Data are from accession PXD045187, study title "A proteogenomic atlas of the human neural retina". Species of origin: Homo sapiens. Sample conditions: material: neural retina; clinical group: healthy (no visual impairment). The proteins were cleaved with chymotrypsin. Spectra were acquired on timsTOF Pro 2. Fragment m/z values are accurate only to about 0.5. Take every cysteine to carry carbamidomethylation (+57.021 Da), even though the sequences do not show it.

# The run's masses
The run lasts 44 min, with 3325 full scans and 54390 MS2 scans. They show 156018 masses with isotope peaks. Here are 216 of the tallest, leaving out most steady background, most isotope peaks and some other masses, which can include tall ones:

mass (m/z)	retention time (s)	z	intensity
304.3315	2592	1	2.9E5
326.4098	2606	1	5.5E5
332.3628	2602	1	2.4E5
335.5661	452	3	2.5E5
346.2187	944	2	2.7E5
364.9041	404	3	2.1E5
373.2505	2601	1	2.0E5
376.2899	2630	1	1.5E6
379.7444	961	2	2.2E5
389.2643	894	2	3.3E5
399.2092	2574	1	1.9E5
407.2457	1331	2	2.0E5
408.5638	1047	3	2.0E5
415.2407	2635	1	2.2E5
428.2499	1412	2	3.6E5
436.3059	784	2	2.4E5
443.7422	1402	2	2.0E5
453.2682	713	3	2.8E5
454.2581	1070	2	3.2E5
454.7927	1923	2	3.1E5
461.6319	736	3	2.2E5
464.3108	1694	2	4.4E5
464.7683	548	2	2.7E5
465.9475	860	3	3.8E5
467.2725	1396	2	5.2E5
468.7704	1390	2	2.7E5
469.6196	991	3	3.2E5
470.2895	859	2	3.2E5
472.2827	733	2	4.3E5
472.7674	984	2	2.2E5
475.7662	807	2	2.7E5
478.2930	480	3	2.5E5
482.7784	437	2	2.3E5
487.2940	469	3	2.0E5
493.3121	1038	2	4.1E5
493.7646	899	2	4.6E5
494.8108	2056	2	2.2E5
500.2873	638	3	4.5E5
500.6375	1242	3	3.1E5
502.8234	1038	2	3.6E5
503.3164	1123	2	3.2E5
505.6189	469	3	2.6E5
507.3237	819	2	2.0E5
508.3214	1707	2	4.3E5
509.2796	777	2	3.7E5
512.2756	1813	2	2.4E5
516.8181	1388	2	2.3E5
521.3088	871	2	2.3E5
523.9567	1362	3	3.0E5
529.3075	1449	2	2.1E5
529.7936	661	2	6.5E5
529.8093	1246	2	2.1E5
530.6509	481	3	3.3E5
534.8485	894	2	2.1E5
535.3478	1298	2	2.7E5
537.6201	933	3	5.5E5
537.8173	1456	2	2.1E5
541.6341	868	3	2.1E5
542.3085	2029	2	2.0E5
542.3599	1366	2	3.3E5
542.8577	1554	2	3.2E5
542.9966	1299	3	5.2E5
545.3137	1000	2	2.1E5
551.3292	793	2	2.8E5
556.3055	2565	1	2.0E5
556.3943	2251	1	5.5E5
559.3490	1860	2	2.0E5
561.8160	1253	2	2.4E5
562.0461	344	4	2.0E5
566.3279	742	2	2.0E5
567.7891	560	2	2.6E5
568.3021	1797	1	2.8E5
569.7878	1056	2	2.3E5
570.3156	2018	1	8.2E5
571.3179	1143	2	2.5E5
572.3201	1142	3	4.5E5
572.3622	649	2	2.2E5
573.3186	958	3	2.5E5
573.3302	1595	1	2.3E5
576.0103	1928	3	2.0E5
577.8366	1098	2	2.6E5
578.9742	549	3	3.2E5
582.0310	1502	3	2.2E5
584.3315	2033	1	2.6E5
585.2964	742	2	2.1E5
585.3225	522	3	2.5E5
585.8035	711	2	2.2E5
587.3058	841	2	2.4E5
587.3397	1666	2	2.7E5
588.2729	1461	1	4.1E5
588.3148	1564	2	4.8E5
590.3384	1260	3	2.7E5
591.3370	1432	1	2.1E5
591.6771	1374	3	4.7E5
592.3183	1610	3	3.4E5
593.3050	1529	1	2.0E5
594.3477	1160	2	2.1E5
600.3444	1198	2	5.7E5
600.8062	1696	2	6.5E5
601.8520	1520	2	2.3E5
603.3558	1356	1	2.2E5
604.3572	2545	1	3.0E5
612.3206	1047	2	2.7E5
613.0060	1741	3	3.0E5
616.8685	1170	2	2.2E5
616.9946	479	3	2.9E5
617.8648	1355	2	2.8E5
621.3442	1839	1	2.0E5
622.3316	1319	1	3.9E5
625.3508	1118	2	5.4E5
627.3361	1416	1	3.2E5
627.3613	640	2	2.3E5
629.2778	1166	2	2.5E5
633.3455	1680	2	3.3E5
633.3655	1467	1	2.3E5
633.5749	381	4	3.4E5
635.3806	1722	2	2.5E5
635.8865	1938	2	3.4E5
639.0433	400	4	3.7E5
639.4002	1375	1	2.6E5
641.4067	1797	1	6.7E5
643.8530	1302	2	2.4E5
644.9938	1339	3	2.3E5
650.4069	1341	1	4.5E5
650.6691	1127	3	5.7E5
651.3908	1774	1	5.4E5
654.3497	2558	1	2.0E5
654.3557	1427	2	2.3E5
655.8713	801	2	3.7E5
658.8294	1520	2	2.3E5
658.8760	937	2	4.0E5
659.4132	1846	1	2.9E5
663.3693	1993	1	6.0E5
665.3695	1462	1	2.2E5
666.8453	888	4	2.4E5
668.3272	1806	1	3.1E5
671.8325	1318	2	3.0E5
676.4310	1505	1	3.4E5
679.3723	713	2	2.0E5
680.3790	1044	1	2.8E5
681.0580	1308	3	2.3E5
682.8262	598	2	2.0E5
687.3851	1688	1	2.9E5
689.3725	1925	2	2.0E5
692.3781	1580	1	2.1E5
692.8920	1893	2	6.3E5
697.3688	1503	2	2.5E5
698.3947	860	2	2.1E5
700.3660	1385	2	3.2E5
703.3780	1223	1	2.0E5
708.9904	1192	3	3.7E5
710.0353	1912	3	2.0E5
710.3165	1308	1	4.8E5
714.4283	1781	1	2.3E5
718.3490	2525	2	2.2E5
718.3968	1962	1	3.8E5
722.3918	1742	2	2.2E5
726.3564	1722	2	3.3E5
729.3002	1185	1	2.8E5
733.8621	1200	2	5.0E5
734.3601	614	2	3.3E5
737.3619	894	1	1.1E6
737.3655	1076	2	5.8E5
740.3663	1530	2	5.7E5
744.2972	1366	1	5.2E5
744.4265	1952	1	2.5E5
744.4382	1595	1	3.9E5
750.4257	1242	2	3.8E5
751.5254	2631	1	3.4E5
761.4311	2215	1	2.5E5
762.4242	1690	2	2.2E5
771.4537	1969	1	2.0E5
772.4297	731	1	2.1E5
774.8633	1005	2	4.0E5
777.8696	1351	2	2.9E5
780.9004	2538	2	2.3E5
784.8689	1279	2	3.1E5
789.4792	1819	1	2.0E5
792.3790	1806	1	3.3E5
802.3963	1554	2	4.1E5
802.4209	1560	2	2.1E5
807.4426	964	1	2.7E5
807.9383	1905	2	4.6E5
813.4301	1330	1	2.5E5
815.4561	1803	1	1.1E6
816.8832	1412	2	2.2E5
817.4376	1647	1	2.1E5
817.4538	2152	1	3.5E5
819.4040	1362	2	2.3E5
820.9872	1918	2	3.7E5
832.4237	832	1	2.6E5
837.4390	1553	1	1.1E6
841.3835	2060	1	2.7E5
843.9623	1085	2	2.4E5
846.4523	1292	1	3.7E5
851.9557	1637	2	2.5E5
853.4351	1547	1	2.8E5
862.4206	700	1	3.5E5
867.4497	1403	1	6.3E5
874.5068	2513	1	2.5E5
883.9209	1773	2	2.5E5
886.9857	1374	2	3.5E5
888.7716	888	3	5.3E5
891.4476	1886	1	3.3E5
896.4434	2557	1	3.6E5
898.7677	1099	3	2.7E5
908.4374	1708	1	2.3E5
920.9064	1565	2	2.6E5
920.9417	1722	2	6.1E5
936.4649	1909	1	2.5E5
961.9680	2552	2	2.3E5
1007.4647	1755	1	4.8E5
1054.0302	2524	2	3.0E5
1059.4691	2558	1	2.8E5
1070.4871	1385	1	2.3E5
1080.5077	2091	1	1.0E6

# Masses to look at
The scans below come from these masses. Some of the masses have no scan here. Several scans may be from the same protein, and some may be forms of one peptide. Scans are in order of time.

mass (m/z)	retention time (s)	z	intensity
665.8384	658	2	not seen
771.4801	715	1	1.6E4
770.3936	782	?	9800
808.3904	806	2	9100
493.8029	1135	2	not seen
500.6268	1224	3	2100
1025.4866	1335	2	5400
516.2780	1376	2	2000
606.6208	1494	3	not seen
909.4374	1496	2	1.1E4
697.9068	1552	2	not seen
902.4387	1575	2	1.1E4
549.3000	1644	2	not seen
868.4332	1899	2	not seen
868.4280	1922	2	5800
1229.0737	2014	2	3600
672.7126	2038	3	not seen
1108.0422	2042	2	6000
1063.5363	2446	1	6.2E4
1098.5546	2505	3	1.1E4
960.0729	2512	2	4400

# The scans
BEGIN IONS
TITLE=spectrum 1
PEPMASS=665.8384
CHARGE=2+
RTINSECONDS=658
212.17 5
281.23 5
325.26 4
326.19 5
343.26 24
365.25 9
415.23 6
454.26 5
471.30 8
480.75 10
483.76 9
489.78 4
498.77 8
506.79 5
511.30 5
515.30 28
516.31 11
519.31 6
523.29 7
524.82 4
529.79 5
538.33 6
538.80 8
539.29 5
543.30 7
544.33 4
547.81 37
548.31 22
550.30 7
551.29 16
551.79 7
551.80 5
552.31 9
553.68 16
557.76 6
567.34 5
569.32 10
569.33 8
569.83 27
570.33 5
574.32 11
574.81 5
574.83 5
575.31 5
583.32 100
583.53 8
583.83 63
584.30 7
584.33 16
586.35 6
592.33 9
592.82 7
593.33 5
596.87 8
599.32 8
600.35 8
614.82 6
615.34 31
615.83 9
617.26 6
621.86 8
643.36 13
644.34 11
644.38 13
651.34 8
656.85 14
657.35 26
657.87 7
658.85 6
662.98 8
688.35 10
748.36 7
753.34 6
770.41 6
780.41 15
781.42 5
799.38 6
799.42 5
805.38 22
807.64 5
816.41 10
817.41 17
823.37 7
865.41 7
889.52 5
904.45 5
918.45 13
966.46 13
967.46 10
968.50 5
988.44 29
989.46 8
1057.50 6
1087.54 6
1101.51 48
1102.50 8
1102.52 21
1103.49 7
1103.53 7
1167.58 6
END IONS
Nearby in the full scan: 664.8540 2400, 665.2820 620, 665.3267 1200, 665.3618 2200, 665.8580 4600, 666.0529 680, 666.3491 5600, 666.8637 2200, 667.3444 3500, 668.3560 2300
Annotated peaks:
y3 +KAF	365.25
y5 +AD	551.29
y6 +H	688.35
y7 +Q	816.41
y9 +GD	988.44
y10 +L	1101.51
y11(2+) +K	615.34
b3 +TKL	343.26
b5 +GD	515.30
b6 +Q	643.36
b7 +H	780.41
b9 +AD	966.46
b9(2+)	483.76
b10(2+) +K	547.81
b11(2+) +A	583.32
y7-NH3	799.38
b2-H2O	212.17
b3-H2O	325.26
b3-NH3	326.19
precursor-H2O(2+)	656.85
b5+i	516.31
b7+i	781.42
b9+i	967.46
y9+i	989.46
y10+i	1102.50
Top candidate: TKLGDQHADKAF
Estimated confidence: 99%
Protein: Amphiphysin (AMPH, P49418)

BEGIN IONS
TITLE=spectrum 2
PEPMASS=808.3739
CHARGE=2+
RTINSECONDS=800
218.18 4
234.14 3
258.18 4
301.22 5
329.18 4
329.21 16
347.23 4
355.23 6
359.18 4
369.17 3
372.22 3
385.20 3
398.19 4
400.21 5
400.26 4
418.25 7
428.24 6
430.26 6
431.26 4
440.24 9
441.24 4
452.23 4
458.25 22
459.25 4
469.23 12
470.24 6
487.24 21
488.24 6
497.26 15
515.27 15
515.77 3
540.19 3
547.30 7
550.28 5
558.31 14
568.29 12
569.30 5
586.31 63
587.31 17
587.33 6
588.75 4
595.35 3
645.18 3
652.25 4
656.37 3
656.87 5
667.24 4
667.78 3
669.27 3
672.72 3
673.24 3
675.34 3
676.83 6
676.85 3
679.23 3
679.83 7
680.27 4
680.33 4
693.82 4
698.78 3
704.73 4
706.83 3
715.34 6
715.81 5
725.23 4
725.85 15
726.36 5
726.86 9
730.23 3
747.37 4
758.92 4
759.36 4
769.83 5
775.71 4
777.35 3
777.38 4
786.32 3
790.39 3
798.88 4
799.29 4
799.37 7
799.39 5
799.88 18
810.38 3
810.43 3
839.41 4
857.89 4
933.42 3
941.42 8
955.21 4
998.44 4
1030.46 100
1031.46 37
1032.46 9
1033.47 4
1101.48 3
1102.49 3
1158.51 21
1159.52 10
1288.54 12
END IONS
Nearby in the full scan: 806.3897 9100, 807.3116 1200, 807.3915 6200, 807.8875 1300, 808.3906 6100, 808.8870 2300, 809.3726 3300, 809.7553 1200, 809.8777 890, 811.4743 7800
Annotated peaks:
y2 +KA	218.18
y3 +E	347.23
y4 +A	418.25
y5 +E	547.30
y7 +EA	747.37
y9 +GE	933.42
y10 +P	1030.46
y11 +A	1101.48
y12 +G	1158.51
b3 +VSA	258.18
b4 +A	329.21
b5 +E	458.25
b6 +G	515.27
b7 +A	586.31
b11	998.44
y4-H2O	400.21
b5-H2O	440.24
b6-H2O	497.26
b7-H2O	568.29
a4	301.22
a5	430.26
a6	487.24
a7	558.31
b5+i	459.25
b7+i	587.31
y10+i	1031.46
y11+i	1102.49
y12+i	1159.52
Top candidate: VSAAEGAPGEEAEAEKA
Estimated confidence: 99%
Protein: Amphiphysin (AMPH, P49418)

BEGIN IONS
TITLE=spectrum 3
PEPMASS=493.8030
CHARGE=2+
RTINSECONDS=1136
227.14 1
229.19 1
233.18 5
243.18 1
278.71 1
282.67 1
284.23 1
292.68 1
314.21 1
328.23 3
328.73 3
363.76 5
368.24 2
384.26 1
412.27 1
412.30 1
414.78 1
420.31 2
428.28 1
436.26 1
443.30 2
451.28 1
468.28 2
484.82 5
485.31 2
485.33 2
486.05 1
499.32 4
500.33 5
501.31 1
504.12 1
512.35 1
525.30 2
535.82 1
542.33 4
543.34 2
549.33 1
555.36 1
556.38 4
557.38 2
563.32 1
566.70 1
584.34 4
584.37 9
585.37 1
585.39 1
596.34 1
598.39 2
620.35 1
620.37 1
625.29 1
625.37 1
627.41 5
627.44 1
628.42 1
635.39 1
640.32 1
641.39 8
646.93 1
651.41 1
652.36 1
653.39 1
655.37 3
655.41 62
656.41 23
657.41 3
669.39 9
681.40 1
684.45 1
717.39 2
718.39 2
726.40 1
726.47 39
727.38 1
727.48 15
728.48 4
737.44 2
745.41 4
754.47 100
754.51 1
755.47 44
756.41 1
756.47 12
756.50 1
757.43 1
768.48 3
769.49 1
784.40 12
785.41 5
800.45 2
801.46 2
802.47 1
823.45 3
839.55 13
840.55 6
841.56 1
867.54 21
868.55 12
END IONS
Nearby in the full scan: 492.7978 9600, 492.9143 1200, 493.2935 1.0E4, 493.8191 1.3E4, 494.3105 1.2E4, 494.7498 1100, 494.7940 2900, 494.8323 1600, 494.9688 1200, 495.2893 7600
Annotated peaks:
y2 +IT	233.18
b5	584.37
b6 +A	655.41
b7 +V	754.47
b8 +I	867.54
b4-NH3	468.28
b7-NH3	737.44
a5	556.38
a6	627.41
a7	726.47
a8	839.55
precursor-H2O(2+)	484.82
b6+i	656.41
b8+i	868.55
Top candidate: INRTVAVIT
Estimated confidence: 90%
Other contenders: LRQSVGLLT, probability 5%
Protein: U6 snRNA-associated Sm-like protein LSm8 (LSM8, O95777)

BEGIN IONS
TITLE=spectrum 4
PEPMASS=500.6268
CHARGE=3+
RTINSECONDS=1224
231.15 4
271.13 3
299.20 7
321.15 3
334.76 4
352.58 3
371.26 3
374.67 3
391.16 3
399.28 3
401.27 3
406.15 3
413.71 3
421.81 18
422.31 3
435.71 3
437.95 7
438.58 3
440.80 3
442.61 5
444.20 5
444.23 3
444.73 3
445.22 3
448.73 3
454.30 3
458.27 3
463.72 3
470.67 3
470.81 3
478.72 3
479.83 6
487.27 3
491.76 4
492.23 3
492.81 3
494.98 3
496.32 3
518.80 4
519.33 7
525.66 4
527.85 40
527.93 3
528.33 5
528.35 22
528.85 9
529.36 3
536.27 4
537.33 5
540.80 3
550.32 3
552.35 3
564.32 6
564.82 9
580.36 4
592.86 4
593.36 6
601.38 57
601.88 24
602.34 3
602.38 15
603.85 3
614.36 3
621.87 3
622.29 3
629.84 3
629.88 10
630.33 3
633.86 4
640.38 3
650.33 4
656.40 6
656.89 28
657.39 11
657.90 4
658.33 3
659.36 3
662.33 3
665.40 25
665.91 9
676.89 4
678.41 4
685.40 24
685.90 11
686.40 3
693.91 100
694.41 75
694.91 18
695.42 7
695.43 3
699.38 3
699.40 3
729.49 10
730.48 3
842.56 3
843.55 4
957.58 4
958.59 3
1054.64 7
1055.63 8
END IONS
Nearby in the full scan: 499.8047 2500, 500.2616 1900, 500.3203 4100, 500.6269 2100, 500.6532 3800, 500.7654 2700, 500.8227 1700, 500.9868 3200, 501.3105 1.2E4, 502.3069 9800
Annotated peaks:
y4	487.27
y5 +N	601.38
y6 +K	729.49
y7 +I	842.56
y7(2+)	421.81
y8 +D	957.58
y9 +P	1054.64
y9(2+)	527.85
y11(2+) +QF	665.40
y12(2+) +G	693.91
b3 +LGQ	299.20
y6+i	730.48
Top candidate: LGQFPDIKNRIAK
Estimated confidence: 99%
Protein: Amphiphysin (AMPH, P49418)

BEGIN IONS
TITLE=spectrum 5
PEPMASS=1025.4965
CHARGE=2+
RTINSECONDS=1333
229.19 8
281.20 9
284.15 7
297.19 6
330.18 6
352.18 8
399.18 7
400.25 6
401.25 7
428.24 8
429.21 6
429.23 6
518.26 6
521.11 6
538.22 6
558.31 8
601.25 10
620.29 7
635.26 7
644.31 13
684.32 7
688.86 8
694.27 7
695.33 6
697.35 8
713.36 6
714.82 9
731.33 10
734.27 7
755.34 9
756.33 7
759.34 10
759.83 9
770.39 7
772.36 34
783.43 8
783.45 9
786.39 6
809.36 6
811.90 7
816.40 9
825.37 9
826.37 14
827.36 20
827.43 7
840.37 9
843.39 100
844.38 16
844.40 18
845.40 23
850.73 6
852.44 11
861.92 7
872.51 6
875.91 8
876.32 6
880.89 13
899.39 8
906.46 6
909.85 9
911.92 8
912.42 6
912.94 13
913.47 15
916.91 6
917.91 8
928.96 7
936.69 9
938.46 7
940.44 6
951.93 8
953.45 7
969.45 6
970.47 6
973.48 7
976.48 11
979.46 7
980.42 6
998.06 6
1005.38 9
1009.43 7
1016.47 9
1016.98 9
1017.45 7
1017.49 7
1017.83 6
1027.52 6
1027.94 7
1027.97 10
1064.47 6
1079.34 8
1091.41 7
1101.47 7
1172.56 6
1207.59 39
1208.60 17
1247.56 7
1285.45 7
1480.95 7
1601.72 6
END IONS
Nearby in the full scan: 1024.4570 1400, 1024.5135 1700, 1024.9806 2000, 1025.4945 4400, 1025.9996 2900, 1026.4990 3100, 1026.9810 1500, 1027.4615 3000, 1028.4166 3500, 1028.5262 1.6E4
Annotated peaks:
y2 +PL	229.19
y5 +AEE	558.31
y7 +PK	783.45
y11	1207.59
y15(2+)	811.90
b4	428.24
b6 +SE	644.31
b7 +Q	772.36
b8 +A	843.39
b9 +P	940.44
y14-H2O(2+)	759.34
b3-H2O	281.20
b7-NH3	755.34
b8-H2O	825.37
b8-NH3	826.37
precursor-H2O(2+)	1016.47
b8+i	844.38
y11+i	1208.60
Top candidate: NLAESEQAPPTEPKAEEPL
Estimated confidence: 99%
Protein: Amphiphysin (AMPH, P49418)

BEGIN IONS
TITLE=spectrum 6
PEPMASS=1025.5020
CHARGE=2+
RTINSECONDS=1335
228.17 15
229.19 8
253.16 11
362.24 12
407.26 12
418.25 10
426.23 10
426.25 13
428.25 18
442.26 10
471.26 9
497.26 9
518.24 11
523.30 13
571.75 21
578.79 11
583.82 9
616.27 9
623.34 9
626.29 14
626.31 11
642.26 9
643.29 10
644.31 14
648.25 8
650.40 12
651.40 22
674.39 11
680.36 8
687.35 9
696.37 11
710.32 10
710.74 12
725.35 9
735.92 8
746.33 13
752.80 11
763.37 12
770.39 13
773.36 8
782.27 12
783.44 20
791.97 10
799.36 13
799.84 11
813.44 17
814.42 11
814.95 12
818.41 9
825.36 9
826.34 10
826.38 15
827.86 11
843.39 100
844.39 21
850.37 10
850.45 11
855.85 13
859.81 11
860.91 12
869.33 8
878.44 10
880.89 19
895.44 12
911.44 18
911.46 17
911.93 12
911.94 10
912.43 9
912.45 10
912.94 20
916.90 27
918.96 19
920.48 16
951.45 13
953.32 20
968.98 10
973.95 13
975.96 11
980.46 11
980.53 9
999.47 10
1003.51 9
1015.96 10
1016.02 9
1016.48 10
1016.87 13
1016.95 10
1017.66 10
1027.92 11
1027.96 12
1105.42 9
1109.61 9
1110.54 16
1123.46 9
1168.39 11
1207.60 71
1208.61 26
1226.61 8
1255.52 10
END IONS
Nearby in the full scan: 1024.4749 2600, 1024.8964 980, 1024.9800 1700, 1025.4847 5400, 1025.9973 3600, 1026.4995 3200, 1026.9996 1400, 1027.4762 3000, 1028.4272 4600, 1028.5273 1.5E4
Same precursor as scan 5 and at about the same time. Recurring here: scan 5's b4, b6, b8, y2, y7 and y11.
Annotated peaks:
y2 +PL	229.19
y7	783.44
y10 +PTE	1110.54
y11 +P	1207.60
b2 +NL	228.17
b4 +AE	428.25
b6 +SE	644.31
b8 +QA	843.39
y8-NH3	895.44
b5-H2O	497.26
b6-H2O	626.29
b8-H2O	825.36
b8-NH3	826.38
a6	616.27
precursor-H2O(2+)	1016.48
b8+i	844.39
y11+i	1208.61
Top candidate: NLAESEQAPPTEPKAEEPL
Estimated confidence: 99%
Protein: Amphiphysin (AMPH, P49418)

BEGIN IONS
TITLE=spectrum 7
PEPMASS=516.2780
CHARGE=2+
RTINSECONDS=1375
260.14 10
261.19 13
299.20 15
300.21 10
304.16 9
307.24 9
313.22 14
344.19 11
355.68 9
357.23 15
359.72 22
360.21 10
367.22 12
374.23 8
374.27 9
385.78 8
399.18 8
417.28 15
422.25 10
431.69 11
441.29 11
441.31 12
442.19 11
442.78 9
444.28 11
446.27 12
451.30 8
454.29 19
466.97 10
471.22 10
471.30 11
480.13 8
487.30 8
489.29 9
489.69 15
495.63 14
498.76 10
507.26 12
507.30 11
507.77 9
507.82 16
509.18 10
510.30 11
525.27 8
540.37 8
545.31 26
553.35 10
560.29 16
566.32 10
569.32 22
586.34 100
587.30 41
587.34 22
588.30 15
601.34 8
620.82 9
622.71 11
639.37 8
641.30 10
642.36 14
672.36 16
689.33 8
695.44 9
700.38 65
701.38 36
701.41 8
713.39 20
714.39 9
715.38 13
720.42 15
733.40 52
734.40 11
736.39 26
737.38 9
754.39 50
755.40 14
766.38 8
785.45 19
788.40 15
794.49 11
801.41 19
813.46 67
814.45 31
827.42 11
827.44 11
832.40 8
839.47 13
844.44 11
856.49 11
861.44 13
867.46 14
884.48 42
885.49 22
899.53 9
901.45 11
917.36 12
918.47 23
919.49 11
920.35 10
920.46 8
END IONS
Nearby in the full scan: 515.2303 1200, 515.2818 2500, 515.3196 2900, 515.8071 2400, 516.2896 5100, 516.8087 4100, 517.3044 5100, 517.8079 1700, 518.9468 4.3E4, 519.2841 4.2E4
Compared with scan 4, the neutral mass is about 468.32 Da lighter. Recurring here: that scan's b3. Shifted by that mass: that scan's y6 to 261.19 (y2 here), y7 to 374.27 (y3 here), y8 to 489.29 (y4 here), y9 to 586.34 (y5 here).
Annotated peaks:
y2 +KN	261.19
y3 +I	374.27
y4 +D	489.29
y5 +P	586.34
y6 +F	733.40
y7 +Q	861.44
y8 +G	918.47
b3 +LGQ	299.20
b4 +F	446.27
b8	899.53
b5-H2O	525.27
b7-NH3	754.39
precursor-H2O(2+)	507.26
y5+i	587.30
y6+i	734.40
b7-NH3+i	755.40
y8+i	919.49
Top candidate: LGQFPDIKN
Estimated confidence: 99%
Protein: Amphiphysin (AMPH, P49418)

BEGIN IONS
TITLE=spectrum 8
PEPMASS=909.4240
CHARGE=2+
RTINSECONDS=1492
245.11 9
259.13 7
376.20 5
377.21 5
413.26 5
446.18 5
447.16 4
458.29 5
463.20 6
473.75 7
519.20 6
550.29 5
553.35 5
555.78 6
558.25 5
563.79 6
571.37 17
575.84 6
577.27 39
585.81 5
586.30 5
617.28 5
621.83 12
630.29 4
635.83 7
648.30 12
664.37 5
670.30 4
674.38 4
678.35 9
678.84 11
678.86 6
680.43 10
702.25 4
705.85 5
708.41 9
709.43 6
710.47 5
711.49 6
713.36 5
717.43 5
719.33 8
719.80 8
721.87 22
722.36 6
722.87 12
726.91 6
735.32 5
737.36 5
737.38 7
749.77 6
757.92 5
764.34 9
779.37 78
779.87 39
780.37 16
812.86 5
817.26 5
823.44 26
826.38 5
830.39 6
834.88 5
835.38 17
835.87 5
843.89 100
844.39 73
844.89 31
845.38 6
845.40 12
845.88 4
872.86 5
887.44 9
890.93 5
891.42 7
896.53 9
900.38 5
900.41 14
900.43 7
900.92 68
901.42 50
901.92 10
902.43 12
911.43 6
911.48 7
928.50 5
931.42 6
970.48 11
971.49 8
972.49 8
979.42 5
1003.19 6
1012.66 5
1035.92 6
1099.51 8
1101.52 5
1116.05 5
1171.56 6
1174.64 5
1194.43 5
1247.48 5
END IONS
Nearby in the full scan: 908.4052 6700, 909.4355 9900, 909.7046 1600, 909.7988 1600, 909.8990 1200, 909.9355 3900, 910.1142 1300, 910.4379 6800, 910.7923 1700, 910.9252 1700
Annotated peaks:
y3 +DEL	376.20
y4 +S	463.20
y5 +N	577.27
y6 +A	648.30
y7 +A	719.33
y11	1247.48
b4	458.29
b5 +L	571.37
b6 +H	708.41
b7 +D	823.44
b8 +F	970.48
b9 +E	1099.51
b12(2+) +AAN	678.35
b13(2+) +S	721.87
b14(2+) +D	779.37
b15(2+) +E	843.89
y6-H2O	630.29
y8-H2O	830.39
b5-H2O	553.35
a6	680.43
precursor-H2O(2+)	900.92
b6+i	709.43
b8+i	971.49
Top candidate: KVETLHDFEAANSDEL
Estimated confidence: 90%
Protein: Amphiphysin (AMPH, P49418)

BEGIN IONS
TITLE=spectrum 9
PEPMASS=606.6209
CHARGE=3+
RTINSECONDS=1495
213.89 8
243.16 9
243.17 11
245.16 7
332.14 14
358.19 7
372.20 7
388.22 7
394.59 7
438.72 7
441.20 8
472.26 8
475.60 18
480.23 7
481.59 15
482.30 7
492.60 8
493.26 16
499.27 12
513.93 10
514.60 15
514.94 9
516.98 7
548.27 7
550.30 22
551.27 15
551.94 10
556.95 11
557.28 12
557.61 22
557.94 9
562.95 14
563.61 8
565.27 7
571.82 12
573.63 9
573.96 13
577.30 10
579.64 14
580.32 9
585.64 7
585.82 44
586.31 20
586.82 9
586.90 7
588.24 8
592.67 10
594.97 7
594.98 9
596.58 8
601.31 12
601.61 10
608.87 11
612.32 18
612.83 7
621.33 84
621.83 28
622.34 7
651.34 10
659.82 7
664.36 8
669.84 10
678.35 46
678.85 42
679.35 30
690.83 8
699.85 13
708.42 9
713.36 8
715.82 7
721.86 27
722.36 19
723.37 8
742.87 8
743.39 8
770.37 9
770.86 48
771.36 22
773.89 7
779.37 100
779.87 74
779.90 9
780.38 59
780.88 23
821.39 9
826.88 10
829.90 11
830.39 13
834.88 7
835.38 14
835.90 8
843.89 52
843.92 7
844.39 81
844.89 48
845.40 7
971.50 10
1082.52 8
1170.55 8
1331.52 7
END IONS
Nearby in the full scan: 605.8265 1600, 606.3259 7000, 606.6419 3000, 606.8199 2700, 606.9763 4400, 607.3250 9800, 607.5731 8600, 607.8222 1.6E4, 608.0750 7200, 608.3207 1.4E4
The same neutral mass as scan 8, in a different charge state and at about the same time. Recurring here: scan 8's b6, b12(2+), b13(2+), b14(2+), b15(2+) and y5.
Annotated peaks:
y5	577.30
b6	708.42
b9(2+) +DFE	550.30
b10 +A	1170.55
b10(2+)	585.82
b11(2+) +A	621.33
b12(2+) +N	678.35
b13(2+) +S	721.86
b14(2+) +D	779.37
b15(2+) +E	843.89
y2-H2O	243.17
y3-H2O	358.19
b4-NH3	441.20
b9-NH3	1082.52
b11-H2O(2+)	612.32
b14-H2O(2+)	770.37
b15-H2O(2+)	834.88
Top candidate: KVETLHDFEAANSDEL
Estimated confidence: 99%
Protein: Amphiphysin (AMPH, P49418)

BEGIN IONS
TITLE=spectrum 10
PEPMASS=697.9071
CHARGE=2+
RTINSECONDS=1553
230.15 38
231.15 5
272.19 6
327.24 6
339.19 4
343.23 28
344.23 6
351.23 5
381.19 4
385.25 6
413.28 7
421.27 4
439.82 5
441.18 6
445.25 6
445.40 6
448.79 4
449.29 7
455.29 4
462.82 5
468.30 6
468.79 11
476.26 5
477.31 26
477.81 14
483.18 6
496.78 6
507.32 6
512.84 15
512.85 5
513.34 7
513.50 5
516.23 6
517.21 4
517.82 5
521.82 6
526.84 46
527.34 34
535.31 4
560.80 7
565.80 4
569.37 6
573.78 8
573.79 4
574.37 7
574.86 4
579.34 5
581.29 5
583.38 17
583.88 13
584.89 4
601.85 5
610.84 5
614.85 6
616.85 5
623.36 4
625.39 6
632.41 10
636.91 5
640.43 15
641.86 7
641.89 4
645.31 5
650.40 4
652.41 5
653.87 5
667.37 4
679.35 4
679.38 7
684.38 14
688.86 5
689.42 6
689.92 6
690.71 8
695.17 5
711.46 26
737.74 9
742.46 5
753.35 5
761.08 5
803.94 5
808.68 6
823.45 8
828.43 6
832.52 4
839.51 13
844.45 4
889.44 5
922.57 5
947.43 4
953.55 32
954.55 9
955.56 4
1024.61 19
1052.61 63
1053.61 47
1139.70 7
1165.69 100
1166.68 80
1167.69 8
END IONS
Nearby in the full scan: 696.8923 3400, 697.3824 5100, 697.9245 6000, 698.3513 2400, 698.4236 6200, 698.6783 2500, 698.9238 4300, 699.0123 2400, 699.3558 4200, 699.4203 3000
Annotated peaks:
y2 +PN	230.15
y3 +L	343.23
y7	684.38
b3 +LGR	327.24
b5 +VT	527.34
b6 +I	640.43
b7 +A	711.46
b8 +Q	839.51
b10 +GG	953.55
b10(2+)	477.31
b11 +V	1052.61
b11(2+)	526.84
b12 +L	1165.69
b12(2+)	583.38
y7-NH3	667.37
b6-NH3	623.36
a11	1024.61
b10+i	954.55
b11+i	1053.61
b12+i	1166.68
Top candidate: LGRVTIAQGGVLPN
Estimated confidence: 99%
Protein: Histone H2A type 1-C (H2AC6, Q93077) (or a close relative)

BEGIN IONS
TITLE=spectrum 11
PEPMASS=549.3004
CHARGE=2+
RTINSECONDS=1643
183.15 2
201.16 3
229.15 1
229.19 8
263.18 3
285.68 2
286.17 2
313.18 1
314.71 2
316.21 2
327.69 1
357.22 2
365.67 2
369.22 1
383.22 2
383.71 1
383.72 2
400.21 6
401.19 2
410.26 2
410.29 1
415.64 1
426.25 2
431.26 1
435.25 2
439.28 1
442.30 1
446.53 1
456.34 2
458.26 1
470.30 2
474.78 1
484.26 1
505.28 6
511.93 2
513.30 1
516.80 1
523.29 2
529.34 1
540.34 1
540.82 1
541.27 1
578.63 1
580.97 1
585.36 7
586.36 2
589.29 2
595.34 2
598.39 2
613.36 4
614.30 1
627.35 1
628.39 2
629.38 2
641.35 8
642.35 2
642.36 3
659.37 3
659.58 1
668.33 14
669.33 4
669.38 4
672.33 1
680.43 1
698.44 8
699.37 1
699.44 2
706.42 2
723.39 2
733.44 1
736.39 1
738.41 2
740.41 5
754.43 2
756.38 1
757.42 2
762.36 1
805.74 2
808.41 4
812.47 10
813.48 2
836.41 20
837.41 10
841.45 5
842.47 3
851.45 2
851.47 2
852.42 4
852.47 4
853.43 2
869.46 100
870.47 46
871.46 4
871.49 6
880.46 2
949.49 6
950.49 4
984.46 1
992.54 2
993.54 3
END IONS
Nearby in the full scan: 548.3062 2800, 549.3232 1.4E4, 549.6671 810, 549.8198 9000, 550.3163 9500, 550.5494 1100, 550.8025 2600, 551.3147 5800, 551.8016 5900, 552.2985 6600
Annotated peaks:
y5	585.36
y6 +I	698.44
y7 +N	812.47
y8 +G	869.46
b4	400.21
b6 +IR	669.33
b7 +A	740.41
b9-NH3	949.49
a2	201.16
a6	641.35
a8	841.45
y5+i	586.36
y6+i	699.37
y7+i	813.48
y8+i	870.47
b9-NH3+i	950.49
Top candidate: DLGNIRAEPL
Estimated confidence: 99%
Protein: U6 snRNA-associated Sm-like protein LSm8 (LSM8, O95777)

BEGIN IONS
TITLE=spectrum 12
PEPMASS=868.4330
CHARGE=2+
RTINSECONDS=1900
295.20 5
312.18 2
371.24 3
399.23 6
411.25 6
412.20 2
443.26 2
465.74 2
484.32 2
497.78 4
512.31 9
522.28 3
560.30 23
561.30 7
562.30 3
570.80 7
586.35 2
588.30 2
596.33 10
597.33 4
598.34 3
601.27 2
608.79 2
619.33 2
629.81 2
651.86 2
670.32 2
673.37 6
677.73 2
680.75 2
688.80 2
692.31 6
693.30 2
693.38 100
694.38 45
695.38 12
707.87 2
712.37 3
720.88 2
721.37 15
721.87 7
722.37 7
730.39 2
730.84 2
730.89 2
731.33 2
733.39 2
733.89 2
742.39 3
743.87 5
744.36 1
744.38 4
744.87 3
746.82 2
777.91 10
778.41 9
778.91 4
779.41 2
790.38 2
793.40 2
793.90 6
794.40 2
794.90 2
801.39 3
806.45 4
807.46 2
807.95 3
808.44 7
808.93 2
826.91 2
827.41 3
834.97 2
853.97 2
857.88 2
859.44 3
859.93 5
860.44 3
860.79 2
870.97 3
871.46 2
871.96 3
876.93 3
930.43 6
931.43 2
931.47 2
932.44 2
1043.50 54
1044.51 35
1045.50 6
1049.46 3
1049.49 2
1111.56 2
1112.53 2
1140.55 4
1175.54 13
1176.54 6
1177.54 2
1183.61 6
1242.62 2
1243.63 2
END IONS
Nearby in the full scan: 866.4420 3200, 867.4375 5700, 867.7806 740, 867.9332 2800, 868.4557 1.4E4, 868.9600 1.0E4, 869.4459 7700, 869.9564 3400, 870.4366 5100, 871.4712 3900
Annotated peaks:
y2 +LY	295.20
y5 +PGF	596.33
y6 +P	693.38
y7 +L	806.45
b6	586.35
b7 +S	673.37
b8 +Q	801.39
b9 +E	930.43
b10 +L	1043.50
b11 +P	1140.55
b14(2+) +PGF	721.37
b15(2+) +L	777.91
y5+i	597.33
y6+i	694.38
y7+i	807.46
b9+i	931.43
b10+i	1044.51
Top candidate: ASAREASQELPPGFLY
Estimated confidence: 99%
Protein: Amphiphysin (AMPH, P49418)

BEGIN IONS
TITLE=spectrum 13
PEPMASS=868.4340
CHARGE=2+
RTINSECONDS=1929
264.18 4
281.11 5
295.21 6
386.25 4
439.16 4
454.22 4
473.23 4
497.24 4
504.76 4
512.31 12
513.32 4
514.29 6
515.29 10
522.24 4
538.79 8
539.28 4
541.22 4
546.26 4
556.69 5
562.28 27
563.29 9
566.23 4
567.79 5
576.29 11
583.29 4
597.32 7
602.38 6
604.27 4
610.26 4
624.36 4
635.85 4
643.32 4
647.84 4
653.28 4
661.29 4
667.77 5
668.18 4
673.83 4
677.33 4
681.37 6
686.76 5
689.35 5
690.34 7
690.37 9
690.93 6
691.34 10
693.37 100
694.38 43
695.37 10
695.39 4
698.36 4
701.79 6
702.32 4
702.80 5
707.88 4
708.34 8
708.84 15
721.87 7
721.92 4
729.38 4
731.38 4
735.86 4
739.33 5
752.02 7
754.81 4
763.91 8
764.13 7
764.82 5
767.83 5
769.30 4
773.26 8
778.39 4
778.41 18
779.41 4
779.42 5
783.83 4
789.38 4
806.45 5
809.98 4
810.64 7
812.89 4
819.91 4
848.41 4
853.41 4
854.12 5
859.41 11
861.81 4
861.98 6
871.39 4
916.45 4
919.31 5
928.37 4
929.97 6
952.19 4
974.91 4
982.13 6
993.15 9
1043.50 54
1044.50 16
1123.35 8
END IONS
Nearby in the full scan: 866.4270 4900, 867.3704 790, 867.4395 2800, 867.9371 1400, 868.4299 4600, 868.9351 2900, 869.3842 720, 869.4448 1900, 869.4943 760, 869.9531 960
Same precursor as scan 12 and at about the same time. The peaks in common include that scan's b10, y2, y6 and y7.
Annotated peaks:
y2 +LY	295.21
y6	693.37
y7 +L	806.45
b4	386.25
b5 +E	515.29
b10	1043.50
b5-H2O	497.24
precursor-H2O(2+)	859.41
y6+i	694.38
b10+i	1044.50
Top candidate: ASAREASQELPPGFLY
Estimated confidence: 95%
Protein: Amphiphysin (AMPH, P49418)

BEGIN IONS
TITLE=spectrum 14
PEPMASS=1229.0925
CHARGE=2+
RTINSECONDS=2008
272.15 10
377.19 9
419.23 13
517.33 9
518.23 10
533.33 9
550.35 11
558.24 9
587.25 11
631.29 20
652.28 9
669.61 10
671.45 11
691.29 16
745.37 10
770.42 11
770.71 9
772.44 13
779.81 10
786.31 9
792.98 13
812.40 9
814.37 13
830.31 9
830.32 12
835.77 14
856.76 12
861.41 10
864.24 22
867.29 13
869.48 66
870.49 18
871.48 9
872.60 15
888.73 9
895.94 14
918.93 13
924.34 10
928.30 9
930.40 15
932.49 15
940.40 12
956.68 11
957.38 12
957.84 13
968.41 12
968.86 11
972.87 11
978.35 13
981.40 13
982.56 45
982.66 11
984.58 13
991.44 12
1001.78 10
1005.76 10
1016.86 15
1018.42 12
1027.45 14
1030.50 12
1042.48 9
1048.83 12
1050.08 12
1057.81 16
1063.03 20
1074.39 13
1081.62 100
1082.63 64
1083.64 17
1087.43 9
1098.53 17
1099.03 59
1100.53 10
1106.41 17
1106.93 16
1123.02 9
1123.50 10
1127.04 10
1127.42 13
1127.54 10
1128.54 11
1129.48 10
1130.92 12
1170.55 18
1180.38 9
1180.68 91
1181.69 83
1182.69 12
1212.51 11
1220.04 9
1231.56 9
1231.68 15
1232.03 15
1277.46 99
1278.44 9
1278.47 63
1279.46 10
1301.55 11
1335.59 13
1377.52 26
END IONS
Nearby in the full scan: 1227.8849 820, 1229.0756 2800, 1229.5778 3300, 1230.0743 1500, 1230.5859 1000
Annotated peaks:
y6	691.29
y9 +SEA	978.35
y11 +SD	1180.38
y12 +P	1277.46
b6	671.45
b7 +V	770.42
b8 +V	869.48
b9 +L	982.56
b10 +V	1081.62
b11 +V	1180.68
b21(2+)	1099.03
y5-H2O	558.24
precursor-H2O(2+)	1220.04
b8+i	870.49
b10+i	1082.63
b11+i	1181.69
y12+i	1278.44
Top candidate: TLQRGDVVLVVPSDSEADQDAGW
Estimated confidence: 99%
Protein: Amphiphysin (AMPH, P49418)

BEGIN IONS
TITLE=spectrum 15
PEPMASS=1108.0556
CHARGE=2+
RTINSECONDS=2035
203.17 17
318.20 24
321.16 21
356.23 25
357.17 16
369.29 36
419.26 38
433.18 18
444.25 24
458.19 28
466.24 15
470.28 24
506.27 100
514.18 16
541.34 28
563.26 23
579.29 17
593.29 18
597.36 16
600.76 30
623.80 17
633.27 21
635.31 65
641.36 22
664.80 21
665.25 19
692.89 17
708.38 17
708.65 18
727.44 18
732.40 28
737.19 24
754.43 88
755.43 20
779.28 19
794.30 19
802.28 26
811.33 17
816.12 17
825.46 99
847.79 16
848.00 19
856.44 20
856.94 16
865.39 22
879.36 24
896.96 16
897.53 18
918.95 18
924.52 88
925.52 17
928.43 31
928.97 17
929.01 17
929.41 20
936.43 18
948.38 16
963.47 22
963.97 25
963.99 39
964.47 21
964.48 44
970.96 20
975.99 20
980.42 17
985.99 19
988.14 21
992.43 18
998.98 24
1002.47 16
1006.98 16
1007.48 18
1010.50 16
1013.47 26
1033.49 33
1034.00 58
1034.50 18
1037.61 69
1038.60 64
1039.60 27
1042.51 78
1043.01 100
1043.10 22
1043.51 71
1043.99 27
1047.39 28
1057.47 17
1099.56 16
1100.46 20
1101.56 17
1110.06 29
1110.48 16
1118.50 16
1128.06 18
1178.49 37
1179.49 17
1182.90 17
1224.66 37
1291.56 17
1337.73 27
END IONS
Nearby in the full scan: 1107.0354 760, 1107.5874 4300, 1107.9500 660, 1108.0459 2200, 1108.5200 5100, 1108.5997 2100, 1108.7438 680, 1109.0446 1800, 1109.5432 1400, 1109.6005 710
Annotated peaks:
y2 +AL	203.17
y5 +TDS	506.27
y6 +E	635.31
y8 +DE	879.36
y9 +I	992.43
y11 +GE	1178.49
y12 +I	1291.56
b3 +IVR	369.29
b5 +GD	541.34
b7 +NV	754.43
b8 +A	825.46
b9 +V	924.52
b10 +I	1037.61
b20(2+) or y20-H2O(2+)	1042.51
b7+i	755.43
b9+i	925.52
y11+i	1179.49
Top candidate: IVRGDNVAVIGEIDEETDSAL
Estimated confidence: 99%
Protein: U6 snRNA-associated Sm-like protein LSm8 (LSM8, O95777)

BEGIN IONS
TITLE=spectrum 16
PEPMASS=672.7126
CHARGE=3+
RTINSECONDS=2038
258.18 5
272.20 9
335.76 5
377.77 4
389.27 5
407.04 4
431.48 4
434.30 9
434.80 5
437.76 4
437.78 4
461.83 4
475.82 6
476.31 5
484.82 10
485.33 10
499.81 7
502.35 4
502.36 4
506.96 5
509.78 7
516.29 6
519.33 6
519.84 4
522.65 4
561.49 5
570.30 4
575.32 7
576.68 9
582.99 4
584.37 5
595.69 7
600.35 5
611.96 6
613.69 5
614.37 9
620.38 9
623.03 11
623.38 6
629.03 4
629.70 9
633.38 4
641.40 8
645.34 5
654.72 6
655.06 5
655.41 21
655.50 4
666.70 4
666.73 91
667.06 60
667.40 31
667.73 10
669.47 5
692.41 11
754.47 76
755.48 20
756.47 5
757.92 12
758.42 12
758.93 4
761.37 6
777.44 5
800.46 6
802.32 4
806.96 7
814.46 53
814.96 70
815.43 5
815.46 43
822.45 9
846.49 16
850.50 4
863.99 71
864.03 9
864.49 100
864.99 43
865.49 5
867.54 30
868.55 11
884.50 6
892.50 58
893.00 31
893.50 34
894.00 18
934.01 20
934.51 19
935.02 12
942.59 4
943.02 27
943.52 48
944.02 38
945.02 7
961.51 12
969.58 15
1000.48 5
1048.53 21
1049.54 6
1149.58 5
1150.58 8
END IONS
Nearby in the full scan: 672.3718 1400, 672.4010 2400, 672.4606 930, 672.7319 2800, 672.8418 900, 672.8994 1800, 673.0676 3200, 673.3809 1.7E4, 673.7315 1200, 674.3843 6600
Compared with scan 3, this peptide measures about 1029.52 Da heavier. The peaks in common include scan 3's b5, b6, b7 and b8.
Annotated peaks:
y4	389.27
y5 +I	502.35
y6 +M	633.38
y8 +GR	846.49
y9 +D	961.51
y10 +S	1048.53
y11 +T	1149.58
y11(2+)	575.32
b4	485.33
b5 +V	584.37
b6 +A	655.41
b7 +V	754.47
b8 +I	867.54
b8(2+)	434.30
b9(2+) +T	484.82
b12(2+) +SDG	614.37
b13(2+) +R	692.41
b15(2+) +MI	814.46
b16(2+) +V	863.99
b17(2+) +G	892.50
y3-H2O	272.20
b8-NH3	850.50
b18-H2O(2+)	934.01
b16(3+) or b11-H2O(2+)	576.68
y12-H2O(2+) or b18-H2O(3+)	623.03
b18(2+) or y18-H2O(2+)	943.02
precursor-H2O(3+)	666.73
b7+i	755.48
b8+i	868.55
y10+i	1049.54
Top candidate: INRTVAVITSDGRMIVGTL
Estimated confidence: 99%
Protein: U6 snRNA-associated Sm-like protein LSm8 (LSM8, O95777)

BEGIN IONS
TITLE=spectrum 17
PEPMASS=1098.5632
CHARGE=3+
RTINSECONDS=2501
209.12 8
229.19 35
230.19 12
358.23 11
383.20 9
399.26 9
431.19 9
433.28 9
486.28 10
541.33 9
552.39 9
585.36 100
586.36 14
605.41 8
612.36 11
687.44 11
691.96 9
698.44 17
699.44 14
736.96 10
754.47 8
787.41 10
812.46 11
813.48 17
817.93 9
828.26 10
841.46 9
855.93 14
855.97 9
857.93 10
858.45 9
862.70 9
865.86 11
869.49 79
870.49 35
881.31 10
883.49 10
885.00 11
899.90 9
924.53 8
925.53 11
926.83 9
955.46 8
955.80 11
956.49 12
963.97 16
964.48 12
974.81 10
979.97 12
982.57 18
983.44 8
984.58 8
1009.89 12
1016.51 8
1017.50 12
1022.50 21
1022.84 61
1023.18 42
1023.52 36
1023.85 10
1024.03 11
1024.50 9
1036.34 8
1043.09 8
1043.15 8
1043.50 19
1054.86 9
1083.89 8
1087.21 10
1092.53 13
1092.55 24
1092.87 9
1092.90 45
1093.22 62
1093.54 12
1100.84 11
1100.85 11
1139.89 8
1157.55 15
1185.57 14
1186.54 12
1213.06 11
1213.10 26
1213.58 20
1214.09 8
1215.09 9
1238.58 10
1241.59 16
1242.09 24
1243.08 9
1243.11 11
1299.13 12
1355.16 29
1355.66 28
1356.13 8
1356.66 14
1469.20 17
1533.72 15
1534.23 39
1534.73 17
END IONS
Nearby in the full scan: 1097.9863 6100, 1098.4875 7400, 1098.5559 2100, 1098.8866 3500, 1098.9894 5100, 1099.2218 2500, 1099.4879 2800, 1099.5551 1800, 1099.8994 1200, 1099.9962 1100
Compared with scan 15, the neutral mass is about 1078.57 Da heavier. Shared peaks include that scan's b5, b7 and b9.
Annotated peaks:
y2 +PL	229.19
y3 +E	358.23
y5 +RA	585.36
y6 +I	698.44
y7 +N	812.46
y8 +G	869.49
y9 +L	982.57
y16(2+)	857.93
y19(2+) +IDE	1036.34
y20(2+) +E	1100.85
y22(2+) +IG	1185.57
b5	541.33
b7 +NV	754.47
b9 +AV	924.53
b12(2+) +IGE	612.36
b16(2+)	855.93
b18(2+) +TD	963.97
b23(2+)	1213.10
b24(2+) +G	1242.09
b25(2+) +N	1299.13
b26(2+) +I	1355.16
b29(3+) +RAE	1022.84
precursor-H2O(3+)	1092.90
y5+i	586.36
y8+i	870.49
y9+i	983.44
Top candidate: IVRGDNVAVIGEIDEETDSALDLGNIRAEPL
Estimated confidence: 99%
Protein: U6 snRNA-associated Sm-like protein LSm8 (LSM8, O95777)

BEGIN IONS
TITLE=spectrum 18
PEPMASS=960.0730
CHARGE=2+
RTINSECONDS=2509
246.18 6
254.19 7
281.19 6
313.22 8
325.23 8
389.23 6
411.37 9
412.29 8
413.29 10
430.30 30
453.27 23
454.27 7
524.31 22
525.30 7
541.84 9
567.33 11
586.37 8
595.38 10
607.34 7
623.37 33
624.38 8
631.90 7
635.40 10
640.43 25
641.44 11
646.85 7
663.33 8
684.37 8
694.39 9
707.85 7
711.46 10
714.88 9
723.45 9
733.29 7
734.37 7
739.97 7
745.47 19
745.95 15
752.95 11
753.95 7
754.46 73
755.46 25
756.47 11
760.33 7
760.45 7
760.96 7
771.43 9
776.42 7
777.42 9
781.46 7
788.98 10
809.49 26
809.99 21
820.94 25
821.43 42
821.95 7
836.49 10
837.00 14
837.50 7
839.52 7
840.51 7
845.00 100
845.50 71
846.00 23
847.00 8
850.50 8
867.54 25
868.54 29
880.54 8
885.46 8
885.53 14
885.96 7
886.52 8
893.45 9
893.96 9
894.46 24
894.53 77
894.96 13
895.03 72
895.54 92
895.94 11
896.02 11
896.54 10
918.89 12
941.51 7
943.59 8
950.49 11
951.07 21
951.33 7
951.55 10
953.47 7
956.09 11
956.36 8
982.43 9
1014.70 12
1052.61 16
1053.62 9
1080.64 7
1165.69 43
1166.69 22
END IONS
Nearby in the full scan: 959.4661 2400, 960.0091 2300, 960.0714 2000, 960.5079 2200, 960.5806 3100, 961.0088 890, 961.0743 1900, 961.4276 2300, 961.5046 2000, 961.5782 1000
Compared with scan 10, this peptide measures about 524.33 Da heavier. Shared peaks include that scan's b6, b7, b8, b10, b11 and b12. Moved by the same mass: that scan's y2 to 754.46 (y7 here), y3 to 867.54 (y8 here).
Annotated peaks:
y4	430.30
y7 +PNI	754.46
y8 +L	867.54
y11 +GGV	1080.64
b6	640.43
b7 +A	711.46
b8 +Q	839.52
b10 +GG	953.47
b11 +V	1052.61
b12 +L	1165.69
b17(2+)	845.00
y4-NH3	413.29
y8-NH3	850.50
b6-NH3	623.37
b7-NH3	694.39
b8-H2O	821.43
a9	868.54
b18(2+) or y18-H2O(2+)	894.53
precursor-H2O(2+)	951.07
b6-NH3+i	624.38
b6+i	641.44
y7+i	755.46
b11+i	1053.62
b12+i	1166.69
Top candidate: LGRVTIAQGGVLPNIQAVL
Estimated confidence: 99%
Protein: Histone H2A type 1-C (H2AC6, Q93077) (or a close relative)

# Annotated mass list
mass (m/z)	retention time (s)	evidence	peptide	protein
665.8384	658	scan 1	TKLGDQHADKAF	AMPH
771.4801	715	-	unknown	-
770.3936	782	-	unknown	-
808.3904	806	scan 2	VSAAEGAPGEEAEAEKA	AMPH
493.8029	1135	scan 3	INRTVAVIT	LSM8
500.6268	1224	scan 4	LGQFPDIKNRIAK	AMPH
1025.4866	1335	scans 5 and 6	NLAESEQAPPTEPKAEEPL	AMPH
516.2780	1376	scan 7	LGQFPDIKN	AMPH
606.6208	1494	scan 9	KVETLHDFEAANSDEL	AMPH
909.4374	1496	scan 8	KVETLHDFEAANSDEL	AMPH
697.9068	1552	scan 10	LGRVTIAQGGVLPN	H2AC6 (or a close relative)
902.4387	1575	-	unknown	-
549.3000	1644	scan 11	DLGNIRAEPL	LSM8
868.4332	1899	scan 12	ASAREASQELPPGFLY	AMPH
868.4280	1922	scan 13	ASAREASQELPPGFLY	AMPH
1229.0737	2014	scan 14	TLQRGDVVLVVPSDSEADQDAGW	AMPH
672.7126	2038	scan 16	INRTVAVITSDGRMIVGTL	LSM8
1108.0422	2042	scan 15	IVRGDNVAVIGEIDEETDSAL	LSM8
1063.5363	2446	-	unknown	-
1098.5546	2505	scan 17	IVRGDNVAVIGEIDEETDSALDLGNIRAEPL	LSM8
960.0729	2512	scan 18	LGRVTIAQGGVLPNIQAVL	H2AC6 (or a close relative)

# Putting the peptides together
- Scans 1, 2, 4, 5, 6, 7, 8, 9, 12, 13 and 14: 8 peptides of Amphiphysin (AMPH, P49418). These scans cover residues 125-137, 232-243, 423-441, 481-497 and 610-664 of its 695 residues.
- Scans 3, 11, 15, 16 and 17: 5 peptides of U6 snRNA-associated Sm-like protein LSm8 (LSM8, O95777). These scans cover residues 9-27 and 61-91 of its 96 residues.
- Scans 10 and 18: 2 peptides of Histone H2A type 1-C (H2AC6, Q93077). These scans cover residues 98-116 of its 130 residues. Each could also come from a close relative.